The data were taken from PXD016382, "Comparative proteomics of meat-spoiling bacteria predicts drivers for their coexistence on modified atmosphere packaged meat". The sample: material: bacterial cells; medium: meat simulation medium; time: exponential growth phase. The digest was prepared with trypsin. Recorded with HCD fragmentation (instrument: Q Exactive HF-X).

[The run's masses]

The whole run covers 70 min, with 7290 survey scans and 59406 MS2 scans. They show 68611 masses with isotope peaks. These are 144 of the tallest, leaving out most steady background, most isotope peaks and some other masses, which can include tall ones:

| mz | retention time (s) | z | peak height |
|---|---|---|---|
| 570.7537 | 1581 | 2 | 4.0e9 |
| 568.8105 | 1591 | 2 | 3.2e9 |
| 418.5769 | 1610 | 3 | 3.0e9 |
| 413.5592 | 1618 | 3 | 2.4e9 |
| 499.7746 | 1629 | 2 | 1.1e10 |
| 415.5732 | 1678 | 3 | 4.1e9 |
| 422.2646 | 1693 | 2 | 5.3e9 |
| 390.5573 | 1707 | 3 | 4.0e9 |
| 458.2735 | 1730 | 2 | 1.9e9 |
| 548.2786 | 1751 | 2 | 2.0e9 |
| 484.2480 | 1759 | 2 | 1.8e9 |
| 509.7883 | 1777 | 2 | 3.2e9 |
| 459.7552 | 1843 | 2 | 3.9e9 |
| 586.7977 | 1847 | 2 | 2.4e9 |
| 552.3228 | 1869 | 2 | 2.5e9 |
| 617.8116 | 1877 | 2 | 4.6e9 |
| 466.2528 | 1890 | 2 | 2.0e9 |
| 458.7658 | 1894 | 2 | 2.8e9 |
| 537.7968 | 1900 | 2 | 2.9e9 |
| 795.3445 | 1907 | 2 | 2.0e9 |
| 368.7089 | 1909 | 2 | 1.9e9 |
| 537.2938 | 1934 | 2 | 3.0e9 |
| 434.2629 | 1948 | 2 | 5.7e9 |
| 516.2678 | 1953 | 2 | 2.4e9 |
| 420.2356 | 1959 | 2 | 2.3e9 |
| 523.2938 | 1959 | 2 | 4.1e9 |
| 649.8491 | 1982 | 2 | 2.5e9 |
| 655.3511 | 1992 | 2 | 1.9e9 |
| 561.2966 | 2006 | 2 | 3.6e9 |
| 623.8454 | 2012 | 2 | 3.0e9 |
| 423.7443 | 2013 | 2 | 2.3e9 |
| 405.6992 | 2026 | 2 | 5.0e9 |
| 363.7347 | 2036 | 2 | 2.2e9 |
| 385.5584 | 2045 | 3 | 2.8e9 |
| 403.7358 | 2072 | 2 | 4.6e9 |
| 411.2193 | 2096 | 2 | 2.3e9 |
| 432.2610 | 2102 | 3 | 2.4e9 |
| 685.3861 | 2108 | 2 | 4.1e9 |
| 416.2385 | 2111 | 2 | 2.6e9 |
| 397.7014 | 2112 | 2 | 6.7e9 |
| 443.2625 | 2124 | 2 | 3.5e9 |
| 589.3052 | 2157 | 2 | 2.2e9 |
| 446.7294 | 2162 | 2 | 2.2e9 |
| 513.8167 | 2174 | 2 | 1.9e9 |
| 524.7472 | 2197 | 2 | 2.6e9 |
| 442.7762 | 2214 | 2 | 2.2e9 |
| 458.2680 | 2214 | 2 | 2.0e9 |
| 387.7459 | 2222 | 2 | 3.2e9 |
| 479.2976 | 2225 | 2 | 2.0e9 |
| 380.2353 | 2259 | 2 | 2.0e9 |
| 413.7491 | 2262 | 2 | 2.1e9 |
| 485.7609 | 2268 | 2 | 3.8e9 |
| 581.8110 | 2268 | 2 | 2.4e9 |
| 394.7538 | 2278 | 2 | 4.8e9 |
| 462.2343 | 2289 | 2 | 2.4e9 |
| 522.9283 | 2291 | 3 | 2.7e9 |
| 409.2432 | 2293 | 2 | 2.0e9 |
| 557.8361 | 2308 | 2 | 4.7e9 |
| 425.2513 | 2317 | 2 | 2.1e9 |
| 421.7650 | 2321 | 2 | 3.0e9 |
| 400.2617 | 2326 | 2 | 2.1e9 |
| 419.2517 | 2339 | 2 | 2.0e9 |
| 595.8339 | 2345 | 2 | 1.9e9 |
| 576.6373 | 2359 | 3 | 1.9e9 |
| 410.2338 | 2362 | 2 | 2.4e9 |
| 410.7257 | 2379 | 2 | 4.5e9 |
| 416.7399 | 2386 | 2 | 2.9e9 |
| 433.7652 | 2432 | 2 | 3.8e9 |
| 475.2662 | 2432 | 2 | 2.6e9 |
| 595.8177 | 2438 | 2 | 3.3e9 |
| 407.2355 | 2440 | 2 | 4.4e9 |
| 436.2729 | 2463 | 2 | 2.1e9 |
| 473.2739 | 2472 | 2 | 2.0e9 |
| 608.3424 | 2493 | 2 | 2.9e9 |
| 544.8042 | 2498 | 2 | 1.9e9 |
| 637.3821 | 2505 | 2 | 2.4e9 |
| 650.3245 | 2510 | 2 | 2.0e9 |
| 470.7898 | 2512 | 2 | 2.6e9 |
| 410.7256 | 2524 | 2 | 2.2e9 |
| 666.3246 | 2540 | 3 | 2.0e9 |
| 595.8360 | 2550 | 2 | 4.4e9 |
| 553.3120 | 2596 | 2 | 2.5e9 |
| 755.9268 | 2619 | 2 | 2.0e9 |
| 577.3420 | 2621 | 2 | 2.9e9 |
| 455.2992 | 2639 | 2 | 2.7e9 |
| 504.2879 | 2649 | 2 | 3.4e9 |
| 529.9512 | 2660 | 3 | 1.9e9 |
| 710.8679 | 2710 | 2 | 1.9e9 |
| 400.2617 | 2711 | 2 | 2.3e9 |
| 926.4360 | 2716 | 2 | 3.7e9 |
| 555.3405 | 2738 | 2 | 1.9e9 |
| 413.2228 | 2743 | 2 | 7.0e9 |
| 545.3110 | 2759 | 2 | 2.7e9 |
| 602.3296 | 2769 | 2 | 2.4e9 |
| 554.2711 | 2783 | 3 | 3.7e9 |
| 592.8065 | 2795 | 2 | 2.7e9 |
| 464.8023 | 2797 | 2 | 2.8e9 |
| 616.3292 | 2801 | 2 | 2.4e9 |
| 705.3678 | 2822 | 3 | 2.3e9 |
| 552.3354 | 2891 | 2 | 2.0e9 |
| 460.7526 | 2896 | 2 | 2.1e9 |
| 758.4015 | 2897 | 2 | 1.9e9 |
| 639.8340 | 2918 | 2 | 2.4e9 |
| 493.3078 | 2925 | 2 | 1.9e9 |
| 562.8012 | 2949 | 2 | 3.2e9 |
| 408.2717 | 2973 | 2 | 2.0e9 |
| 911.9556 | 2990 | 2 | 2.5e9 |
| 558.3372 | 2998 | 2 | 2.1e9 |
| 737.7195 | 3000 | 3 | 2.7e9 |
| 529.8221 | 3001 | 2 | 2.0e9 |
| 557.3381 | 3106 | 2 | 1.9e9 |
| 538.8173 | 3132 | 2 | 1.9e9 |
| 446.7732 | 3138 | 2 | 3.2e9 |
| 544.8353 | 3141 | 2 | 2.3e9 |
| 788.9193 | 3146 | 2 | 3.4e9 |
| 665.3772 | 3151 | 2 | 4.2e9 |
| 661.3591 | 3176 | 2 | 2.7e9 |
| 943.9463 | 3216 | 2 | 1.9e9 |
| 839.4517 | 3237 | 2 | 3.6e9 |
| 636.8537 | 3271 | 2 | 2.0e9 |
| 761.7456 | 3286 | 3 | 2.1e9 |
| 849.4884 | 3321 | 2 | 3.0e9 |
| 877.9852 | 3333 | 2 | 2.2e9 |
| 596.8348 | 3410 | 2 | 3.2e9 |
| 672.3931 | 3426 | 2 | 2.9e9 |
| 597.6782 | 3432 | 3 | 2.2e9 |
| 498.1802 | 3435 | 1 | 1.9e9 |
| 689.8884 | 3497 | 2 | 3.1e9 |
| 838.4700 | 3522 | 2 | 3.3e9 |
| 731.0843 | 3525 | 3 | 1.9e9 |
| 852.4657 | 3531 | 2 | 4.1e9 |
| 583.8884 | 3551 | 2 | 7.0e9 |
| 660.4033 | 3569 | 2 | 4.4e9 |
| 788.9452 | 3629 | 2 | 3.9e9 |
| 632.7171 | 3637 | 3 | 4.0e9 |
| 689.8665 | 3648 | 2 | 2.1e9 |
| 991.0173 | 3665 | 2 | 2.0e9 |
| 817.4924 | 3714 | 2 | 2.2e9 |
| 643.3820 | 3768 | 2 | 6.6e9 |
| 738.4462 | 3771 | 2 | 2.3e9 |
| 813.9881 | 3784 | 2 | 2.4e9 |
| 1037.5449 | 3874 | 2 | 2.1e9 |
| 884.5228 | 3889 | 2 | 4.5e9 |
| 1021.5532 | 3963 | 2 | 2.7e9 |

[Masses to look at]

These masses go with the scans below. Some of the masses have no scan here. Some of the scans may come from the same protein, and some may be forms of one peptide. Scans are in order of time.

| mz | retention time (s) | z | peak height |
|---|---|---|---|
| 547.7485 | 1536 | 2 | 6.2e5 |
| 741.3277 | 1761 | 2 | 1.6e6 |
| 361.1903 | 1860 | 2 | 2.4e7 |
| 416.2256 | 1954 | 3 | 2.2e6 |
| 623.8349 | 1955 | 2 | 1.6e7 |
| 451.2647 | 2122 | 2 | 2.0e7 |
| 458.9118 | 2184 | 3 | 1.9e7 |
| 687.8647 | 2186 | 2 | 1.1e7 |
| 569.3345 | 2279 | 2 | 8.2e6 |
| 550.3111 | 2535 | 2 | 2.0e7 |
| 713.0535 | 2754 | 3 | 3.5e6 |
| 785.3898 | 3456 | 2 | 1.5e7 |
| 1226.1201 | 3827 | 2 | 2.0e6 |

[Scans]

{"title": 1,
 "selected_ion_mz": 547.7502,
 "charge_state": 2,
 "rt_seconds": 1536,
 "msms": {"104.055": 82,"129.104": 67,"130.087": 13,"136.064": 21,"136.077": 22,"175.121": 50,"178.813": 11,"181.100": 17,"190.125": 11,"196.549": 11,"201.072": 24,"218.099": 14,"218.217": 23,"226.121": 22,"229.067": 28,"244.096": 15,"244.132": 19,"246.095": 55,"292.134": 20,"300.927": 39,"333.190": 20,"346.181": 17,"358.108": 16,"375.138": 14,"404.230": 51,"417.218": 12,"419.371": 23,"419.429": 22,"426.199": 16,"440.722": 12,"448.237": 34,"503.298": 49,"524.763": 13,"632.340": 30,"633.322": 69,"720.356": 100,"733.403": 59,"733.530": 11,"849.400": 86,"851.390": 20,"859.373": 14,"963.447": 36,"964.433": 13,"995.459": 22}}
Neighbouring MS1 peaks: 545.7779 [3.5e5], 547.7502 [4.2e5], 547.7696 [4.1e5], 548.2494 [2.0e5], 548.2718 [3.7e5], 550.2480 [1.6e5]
Putative IDs: {"MNESGQC(+57.02)IR": "99%"}
Protein: Peptidyl-tRNA hydrolase (pth, A0A1D2L0H7)
Annotated peaks:
y6	720.356
y7	849.400
immonium M	104.055
y5	633.322
b2	246.095
y1	175.121
y8	963.447
y3	448.237
b2-NH3	229.067
b3-NH3	358.108
internal NE	244.096
a2	218.099
b3	375.138

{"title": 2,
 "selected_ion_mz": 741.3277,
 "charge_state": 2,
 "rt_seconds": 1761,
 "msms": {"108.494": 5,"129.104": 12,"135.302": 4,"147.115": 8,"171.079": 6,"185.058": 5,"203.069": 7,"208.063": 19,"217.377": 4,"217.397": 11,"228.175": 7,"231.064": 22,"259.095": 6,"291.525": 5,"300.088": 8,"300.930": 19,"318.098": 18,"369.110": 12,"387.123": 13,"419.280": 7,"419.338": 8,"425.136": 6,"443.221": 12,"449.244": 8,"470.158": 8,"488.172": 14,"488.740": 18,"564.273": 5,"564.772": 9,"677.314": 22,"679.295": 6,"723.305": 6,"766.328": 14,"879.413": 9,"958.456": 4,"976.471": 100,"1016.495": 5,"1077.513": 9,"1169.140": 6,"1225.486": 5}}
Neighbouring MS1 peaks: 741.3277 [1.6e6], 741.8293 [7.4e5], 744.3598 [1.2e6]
Putative IDs: unassigned

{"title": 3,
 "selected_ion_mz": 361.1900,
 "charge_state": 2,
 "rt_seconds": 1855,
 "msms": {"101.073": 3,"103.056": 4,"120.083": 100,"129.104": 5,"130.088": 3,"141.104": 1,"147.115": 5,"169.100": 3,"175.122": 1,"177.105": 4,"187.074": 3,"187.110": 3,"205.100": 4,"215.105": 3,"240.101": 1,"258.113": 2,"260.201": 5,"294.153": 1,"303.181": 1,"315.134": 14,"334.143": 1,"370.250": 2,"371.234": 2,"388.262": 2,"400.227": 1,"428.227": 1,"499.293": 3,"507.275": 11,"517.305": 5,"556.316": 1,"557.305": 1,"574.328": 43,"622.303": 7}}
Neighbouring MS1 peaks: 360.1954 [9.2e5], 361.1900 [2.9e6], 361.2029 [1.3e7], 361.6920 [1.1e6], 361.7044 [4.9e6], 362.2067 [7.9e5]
Putative IDs: {"VDFGAGR": "45%"}
Protein: Putative luciferase-like monooxygenase (BTBSAS_50125, A0A2X0Q3B7), if the peptide is right
Annotated peaks:
immonium F	120.083
y5	507.275
y6	622.303
internal FG	205.100
internal FG-CO	177.105
a2	187.110
b2	215.105
y1	175.122
y3	303.181

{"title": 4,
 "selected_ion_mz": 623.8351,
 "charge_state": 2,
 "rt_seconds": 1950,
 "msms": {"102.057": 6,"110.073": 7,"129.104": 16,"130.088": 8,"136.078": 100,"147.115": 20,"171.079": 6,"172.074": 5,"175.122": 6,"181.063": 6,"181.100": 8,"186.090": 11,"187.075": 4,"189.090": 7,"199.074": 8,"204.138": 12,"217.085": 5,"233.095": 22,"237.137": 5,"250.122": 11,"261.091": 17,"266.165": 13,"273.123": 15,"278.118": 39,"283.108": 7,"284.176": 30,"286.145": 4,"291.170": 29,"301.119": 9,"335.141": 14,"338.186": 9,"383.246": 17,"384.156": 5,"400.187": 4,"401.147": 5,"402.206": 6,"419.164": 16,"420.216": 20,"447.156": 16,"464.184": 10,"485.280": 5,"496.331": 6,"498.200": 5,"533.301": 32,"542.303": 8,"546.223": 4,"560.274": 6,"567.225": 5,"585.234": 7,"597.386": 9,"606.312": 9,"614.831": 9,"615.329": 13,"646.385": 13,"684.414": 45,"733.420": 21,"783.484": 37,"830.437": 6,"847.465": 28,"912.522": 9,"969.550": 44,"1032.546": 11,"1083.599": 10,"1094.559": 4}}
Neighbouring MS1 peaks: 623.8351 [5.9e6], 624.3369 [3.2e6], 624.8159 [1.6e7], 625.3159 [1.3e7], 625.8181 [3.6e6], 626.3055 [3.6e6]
Putative IDs: {"YNGEVSTIVHK": "99%"}
Protein: Peptidyl-tRNA hydrolase (pth, A0A1D2L0H7)
Annotated peaks:
immonium Y	136.078
y6	684.414
y9	969.550
b2	278.118
y7	783.484
y10-H2O(2+)	533.301
y2	284.176
y1	147.115
b2-NH3	261.091
y3	383.246
y1-H2O	129.104
b4-NH3	447.156
b3	335.141
y2-H2O	266.165
parent-H2O(2+) 13C	615.329
a2	250.122
b4	464.184
y10	1083.599
y8	912.522
y5	597.386
internal NGE	301.119
parent-H2O(2+)	614.831
y1-NH3	130.088
y10(2+)	542.303
internal ST	189.090
internal NGE-H2O	283.108
immonium H	110.073
y4	496.331
internal ST-H2O	171.079
immonium E	102.057
y9(2+)	485.280
internal VH	237.137
internal NG	172.074
internal GEV	286.145
internal NGEV	400.187
internal GE	187.075
b5-NH3	546.223
Probably mixed in: ESGQNSILESGK/2 at m/z 624.82, with y2 204.138, b2 217.085, y3 291.170, y4 420.216, y6 646.385, y7 733.420, y8 847.465, y10 1032.546

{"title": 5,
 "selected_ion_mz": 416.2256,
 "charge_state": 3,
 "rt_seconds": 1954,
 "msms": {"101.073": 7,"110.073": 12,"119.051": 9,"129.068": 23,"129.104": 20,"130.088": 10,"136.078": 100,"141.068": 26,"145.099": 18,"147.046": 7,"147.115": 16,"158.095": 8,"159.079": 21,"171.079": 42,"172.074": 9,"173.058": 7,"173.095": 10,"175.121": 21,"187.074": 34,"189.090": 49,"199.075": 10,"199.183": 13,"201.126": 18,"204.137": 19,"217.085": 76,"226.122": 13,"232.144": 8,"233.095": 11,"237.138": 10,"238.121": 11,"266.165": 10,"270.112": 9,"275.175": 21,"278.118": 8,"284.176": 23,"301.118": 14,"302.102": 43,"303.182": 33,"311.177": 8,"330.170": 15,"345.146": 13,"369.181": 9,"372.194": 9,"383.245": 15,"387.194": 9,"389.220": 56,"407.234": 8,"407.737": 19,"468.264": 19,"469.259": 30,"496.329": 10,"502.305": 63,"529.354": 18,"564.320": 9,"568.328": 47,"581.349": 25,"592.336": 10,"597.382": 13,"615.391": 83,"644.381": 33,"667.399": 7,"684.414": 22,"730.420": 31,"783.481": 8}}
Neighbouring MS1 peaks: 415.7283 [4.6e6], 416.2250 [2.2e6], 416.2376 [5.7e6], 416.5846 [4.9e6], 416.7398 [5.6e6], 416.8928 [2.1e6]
Same neutral mass as scan 4, at another charge and at about the same time. The peaks in common include that scan's b2, y1, y2, y3, y4, y5, y6 and y7.
Putative IDs: {"YNGEVSTIVHK": "99%"}
Protein: Peptidyl-tRNA hydrolase (pth, A0A1D2L0H7)
Annotated peaks:
immonium Y	136.078
y2	284.176
y6	684.414
y1-H2O	129.104
y1	147.115
y3	383.245
y5	597.382
immonium H	110.073
y1-NH3	130.088
y2-H2O	266.165
y4	496.329
b2	278.118
y7	783.481
Probably mixed in: ADDIIAGR/2 at m/z 415.73, with y1 175.121, b2 187.074, y2 232.144, b3 302.102, y3 303.182, y5 529.354, y6 644.381

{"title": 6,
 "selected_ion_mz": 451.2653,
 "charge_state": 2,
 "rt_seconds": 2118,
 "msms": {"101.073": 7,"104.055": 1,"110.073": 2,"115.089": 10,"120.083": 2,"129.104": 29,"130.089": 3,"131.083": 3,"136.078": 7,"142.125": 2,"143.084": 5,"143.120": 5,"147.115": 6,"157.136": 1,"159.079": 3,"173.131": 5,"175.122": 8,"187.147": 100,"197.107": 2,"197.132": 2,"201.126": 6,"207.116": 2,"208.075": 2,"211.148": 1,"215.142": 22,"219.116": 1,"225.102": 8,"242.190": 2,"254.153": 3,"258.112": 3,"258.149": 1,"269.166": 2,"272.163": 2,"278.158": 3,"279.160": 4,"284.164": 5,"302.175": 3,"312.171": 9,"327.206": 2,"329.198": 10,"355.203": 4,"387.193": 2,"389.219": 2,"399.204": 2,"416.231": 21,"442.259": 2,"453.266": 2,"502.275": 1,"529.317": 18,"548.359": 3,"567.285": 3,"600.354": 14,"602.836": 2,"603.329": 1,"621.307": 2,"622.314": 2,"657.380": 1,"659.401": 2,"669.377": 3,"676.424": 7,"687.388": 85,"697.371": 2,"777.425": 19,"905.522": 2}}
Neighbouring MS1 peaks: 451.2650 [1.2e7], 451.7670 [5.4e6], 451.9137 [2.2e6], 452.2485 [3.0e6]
Putative IDs: {"TLSALSPGR": "99%"}
Protein: Putative luciferase-like monooxygenase (BTBSAS_50125, A0A2X0Q3B7)
Annotated peaks:
a2	187.147
y7	687.388
b2	215.142
y4	416.231
y5	529.317
y6	600.354
y3	329.198
y3-NH3	312.171
y1	175.122
internal LS	201.126
internal LS-CO	173.131
b3-H2O	284.164
b4-H2O	355.203
b3	302.175
internal LSA-H2O	254.153
y7-H2O	669.377
internal SA-CO	131.083
internal SA	159.079
internal LSA	272.163
y4-NH3	399.204
b2-H2O	197.132
parent-H2O(2+)	442.259

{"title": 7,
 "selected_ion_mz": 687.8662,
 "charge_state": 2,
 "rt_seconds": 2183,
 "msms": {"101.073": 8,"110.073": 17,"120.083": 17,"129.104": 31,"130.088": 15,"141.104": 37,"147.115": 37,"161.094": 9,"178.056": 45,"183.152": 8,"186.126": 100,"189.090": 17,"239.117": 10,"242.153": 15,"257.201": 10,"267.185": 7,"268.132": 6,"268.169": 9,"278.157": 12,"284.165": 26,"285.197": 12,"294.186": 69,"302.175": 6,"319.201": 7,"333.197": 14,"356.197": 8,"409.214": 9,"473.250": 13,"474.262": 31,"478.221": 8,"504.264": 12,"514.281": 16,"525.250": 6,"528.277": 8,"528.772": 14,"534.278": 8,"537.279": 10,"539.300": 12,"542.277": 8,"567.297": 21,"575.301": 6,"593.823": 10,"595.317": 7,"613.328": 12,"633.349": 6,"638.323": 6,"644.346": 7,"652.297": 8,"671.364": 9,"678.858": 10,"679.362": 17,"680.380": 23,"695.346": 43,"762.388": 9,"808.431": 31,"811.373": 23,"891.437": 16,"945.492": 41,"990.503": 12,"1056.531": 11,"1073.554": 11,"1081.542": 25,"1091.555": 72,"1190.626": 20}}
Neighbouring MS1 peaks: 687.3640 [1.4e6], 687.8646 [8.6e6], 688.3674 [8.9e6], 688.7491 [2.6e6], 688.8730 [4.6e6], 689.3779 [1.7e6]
Putative IDs: {"STIQHLGTQDFK": "99%"}
Protein: Peptidyl-tRNA hydrolase (pth, A0A1D2L0H7)
Annotated peaks:
y2	294.186
y6	695.346
y8	945.492
y1	147.115
y1-H2O	129.104
y7	808.431
b3-H2O	284.165
b10	1081.542
b6	680.380
b5	567.297
immonium H	110.073
immonium F	120.083
b2	189.090
y1-NH3	130.088
internal IQ	242.153
y9-NH3(2+)	528.772
y8(2+)	473.250
a5	539.300
y9	1073.554
y9-NH3	1056.531
parent-H2O(2+)	678.858
y9(2+)	537.279
y10(2+)	593.823
a2	161.094
y3	409.214
immonium Q	101.073
y9-H2O(2+)	528.277
y11(2+)	644.346
b3	302.175
y5	638.323

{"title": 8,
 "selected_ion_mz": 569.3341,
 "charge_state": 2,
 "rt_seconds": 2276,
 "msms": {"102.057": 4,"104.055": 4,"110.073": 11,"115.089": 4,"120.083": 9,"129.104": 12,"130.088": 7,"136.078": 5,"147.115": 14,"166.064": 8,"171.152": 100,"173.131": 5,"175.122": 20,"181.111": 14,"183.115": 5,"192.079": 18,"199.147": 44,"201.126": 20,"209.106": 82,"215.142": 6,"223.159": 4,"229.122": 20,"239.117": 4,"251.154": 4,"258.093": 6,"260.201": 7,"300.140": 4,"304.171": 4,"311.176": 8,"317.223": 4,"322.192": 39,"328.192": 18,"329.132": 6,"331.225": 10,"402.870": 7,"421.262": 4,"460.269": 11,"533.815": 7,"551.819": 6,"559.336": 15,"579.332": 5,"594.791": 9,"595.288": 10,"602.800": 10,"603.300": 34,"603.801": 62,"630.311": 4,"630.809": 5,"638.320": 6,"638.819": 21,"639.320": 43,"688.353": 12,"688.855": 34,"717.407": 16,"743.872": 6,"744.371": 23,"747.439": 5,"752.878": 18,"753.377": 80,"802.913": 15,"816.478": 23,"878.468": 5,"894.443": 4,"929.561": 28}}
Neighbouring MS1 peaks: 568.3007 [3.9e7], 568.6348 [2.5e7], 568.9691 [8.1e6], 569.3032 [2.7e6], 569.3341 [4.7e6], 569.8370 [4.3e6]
Putative IDs: {"AHLVGTPAMIK": "99%"}
Protein: Putative luciferase-like monooxygenase (BTBSAS_50125, A0A2X0Q3B7)
Annotated peaks:
b2	209.106
b3	322.192
y9	929.561
y8	816.478
y7	717.407
y5	559.336
a2	181.111
y1	147.115
y1-H2O	129.104
b5-H2O	460.269
immonium H	110.073
y10(2+)	533.815
y1-NH3	130.088
y2	260.201
b6	579.332
b9	878.468
b4	421.262
immonium M	104.055
internal PAM	300.140

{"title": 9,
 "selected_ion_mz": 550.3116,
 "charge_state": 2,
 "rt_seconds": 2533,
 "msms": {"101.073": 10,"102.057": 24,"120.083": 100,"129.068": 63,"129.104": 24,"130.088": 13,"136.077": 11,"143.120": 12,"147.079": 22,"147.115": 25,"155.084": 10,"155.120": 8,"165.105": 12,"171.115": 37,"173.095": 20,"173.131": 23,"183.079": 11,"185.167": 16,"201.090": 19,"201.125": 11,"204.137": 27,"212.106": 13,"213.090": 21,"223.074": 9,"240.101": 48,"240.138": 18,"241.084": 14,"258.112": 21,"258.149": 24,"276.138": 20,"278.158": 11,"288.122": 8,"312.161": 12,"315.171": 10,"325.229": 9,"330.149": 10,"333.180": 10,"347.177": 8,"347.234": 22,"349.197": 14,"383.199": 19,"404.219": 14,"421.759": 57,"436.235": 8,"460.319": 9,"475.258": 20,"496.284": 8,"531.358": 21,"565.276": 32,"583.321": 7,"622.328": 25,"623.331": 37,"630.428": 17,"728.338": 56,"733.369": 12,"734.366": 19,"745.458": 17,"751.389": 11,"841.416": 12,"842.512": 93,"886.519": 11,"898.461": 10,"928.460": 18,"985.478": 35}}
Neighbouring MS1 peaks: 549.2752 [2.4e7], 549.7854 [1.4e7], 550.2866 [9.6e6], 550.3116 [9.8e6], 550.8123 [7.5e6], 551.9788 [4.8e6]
Putative IDs: {"EQPDVAISIK": "99%"}
Protein: Peptidyl-tRNA hydrolase (pth, A0A1D2L0H7)
Annotated peaks:
y8	842.512
y8(2+)	421.759
b2-H2O	240.101
y1	147.115
a1	102.057
y1-H2O	129.104
y3	347.234
y5	531.358
b2	258.112
internal PDVA	383.199
y6	630.428
y7	745.458
b2-NH3	241.084
y1-NH3	130.088
internal PDV	312.161
immonium Q	101.073
y4	460.319
internal PDVAI	496.284
internal PDVAIS	583.321
Probably mixed in: LGSLYSEAMK/2 at m/z 549.79, with b2 171.115, b3 258.149, y2 278.158, y3 349.197, y5 565.276, y6 728.338, y8 928.460, y9 985.478

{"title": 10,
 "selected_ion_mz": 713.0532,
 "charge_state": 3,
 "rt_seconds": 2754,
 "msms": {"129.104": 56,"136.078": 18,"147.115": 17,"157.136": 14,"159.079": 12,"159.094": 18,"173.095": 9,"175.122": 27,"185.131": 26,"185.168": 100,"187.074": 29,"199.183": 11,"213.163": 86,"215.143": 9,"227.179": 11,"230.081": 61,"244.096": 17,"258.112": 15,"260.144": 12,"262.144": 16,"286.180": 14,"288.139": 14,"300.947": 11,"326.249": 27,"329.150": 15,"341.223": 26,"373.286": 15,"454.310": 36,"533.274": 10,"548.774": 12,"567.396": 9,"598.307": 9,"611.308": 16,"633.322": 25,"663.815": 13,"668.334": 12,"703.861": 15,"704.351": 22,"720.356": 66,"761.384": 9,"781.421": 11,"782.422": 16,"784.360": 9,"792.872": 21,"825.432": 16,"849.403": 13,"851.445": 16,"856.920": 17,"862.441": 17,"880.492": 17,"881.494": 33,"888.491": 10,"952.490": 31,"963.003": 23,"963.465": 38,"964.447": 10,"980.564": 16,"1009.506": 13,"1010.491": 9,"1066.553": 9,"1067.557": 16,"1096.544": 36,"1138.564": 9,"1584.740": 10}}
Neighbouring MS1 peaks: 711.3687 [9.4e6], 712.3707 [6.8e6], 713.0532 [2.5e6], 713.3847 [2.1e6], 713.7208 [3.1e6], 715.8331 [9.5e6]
Compared with scan 1, this peptide measures about 1042.65 Da heavier. Shared peaks include that scan's y1, y5, y6 and y7.
Putative IDs: {"VLLVKPLTYM(+15.99)NESGQC(+57.02)IR": "99%"}
Protein: Peptidyl-tRNA hydrolase (pth, A0A1D2L0H7)
Annotated peaks:
a2	185.168
b2	213.163
y6	720.356
b3	326.249
y1	175.122
y5	633.322
y16(2+)	963.003
y13(2+)	792.872
immonium Y	136.078
y14(2+)	856.920
y7	849.403
y13	1584.740
y13-NH3(2+)	784.360
Probably mixed in: GEADAVVLSAEYAK/2 at m/z 711.87, with y1 147.115, b2 187.074, b3 258.112, y6 668.334, y7 781.421, y8 880.492

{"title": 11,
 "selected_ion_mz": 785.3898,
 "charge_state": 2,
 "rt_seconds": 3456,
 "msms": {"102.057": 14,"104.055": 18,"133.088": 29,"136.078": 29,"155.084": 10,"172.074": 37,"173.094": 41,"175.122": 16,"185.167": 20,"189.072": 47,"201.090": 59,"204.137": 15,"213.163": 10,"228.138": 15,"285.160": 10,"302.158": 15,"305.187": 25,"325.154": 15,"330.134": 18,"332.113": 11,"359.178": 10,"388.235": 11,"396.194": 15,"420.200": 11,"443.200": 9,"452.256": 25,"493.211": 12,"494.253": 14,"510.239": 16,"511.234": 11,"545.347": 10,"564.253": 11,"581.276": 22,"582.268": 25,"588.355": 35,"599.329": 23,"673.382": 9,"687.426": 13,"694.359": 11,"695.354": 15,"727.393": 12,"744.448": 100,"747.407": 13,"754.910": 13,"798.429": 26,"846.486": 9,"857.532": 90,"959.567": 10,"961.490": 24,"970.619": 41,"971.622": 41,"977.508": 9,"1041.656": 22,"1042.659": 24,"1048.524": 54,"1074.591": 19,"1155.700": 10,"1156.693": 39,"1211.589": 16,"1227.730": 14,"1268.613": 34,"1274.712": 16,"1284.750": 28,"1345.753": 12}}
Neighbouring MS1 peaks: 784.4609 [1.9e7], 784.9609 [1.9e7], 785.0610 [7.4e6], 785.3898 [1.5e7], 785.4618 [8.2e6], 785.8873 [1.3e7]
Putative IDs: {"MGLGYSYAQFFTGK": "90%"}
Protein: Putative luciferase-like monooxygenase (BTBSAS_50125, A0A2X0Q3B7)
Annotated peaks:
y9	1048.524
b2	189.072
y11	1268.613
immonium Y	136.078
y7	798.429
y4	452.256
y3	305.187
y8	961.490
y5	599.329
immonium M	104.055
internal YAQF	510.239
y10	1211.589
y2	204.137
internal GLG	228.138
b3	302.158
internal FFT	396.194
y6	727.393
b4	359.178
Probably mixed in: GNLGANAILGVSIAAAR/2 at m/z 784.46, with b2 172.074, y1 175.122, b3 285.160, y4 388.235, y6 588.355, y7 687.426, y8 744.448, y9 857.532, y10 970.619, y11 1041.656, y12 1155.700

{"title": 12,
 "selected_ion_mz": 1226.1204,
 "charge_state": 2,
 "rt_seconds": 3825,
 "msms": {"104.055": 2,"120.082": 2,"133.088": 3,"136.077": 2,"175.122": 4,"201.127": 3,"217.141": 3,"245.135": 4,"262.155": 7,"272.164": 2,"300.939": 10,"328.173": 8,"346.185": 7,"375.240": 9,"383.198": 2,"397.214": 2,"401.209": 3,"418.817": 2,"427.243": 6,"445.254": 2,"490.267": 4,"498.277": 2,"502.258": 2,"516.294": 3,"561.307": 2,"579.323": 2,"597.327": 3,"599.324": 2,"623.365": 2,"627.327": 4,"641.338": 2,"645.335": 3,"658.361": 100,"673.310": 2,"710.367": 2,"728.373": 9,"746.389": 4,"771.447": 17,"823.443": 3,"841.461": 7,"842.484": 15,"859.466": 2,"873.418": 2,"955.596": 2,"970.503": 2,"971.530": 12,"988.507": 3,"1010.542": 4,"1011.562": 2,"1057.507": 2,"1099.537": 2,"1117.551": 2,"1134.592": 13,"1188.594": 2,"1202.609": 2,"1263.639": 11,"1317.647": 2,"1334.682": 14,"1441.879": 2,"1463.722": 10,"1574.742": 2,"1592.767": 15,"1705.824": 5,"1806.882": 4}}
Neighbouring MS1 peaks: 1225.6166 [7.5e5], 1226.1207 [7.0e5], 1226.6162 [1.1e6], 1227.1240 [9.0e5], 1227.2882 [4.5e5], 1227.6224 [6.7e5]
Putative IDs: {"MITVAETIEEAEYEALPADISR": "99%"}
Protein: Putative luciferase-like monooxygenase (BTBSAS_50125, A0A2X0Q3B7)
Annotated peaks:
y6	658.361
y7	771.447
y8	842.484
y14	1592.767
y12	1334.682
y10	1134.592
y9	971.530
y11	1263.639
y13	1463.722
y3	375.240
b7-H2O	728.373
b3-H2O	328.173
b3	346.185
y2	262.155
b8-H2O	841.461
b4-H2O	427.243
b7	746.389
y1	175.122
b6-H2O	627.327
b2	245.135
y4	490.267
b6	645.335
b5	516.294
a2	217.141
internal TV	201.127
b9	988.507
internal TVAE	401.209
b11	1188.594
b5-H2O	498.277
b9-H2O	970.503
y6-NH3	641.338
b8	859.466
b10	1117.551
y5	561.307
immonium Y	136.077
b12	1317.647
b4	445.254
y14-H2O	1574.742
immonium M	104.055
internal TVA	272.164
internal LPAD	397.214

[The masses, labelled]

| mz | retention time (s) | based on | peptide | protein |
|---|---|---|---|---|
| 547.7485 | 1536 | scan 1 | MNESGQC(+57.02)IR | pth |
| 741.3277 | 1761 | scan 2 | unknown | - |
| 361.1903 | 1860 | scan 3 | VDFGAGR (only a guess) | Putative luciferase-like monooxygenase (A0A2X0Q3B7), if the peptide is right |
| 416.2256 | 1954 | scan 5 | YNGEVSTIVHK | pth |
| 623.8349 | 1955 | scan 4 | YNGEVSTIVHK | pth |
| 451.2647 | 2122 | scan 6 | TLSALSPGR | Putative luciferase-like monooxygenase (A0A2X0Q3B7) |
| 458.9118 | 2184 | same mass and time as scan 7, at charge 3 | STIQHLGTQDFK | pth |
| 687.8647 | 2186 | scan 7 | STIQHLGTQDFK | pth |
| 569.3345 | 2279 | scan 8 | AHLVGTPAMIK | Putative luciferase-like monooxygenase (A0A2X0Q3B7) |
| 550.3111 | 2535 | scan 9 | EQPDVAISIK | pth |
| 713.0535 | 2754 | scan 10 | VLLVKPLTYM(+15.99)NESGQC(+57.02)IR | pth |
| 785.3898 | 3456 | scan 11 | MGLGYSYAQFFTGK | Putative luciferase-like monooxygenase (A0A2X0Q3B7) |
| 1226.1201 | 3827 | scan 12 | MITVAETIEEAEYEALPADISR | Putative luciferase-like monooxygenase (A0A2X0Q3B7) |

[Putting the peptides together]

- Scans 1, 4, 5, 7, 9 and 10: 5 peptides of Peptidyl-tRNA hydrolase (pth, A0A1D2L0H7). These scans cover residues 42-52, 56-73, 116-127 and 153-162 of its 188 residues.
- Scans 6, 8, 11 and 12: 4 peptides of Putative luciferase-like monooxygenase (BTBSAS_50125, A0A2X0Q3B7). These scans cover residues 92-100, 182-195, 224-245 and 281-291 of its 332 residues. Scan 3 may belong here too.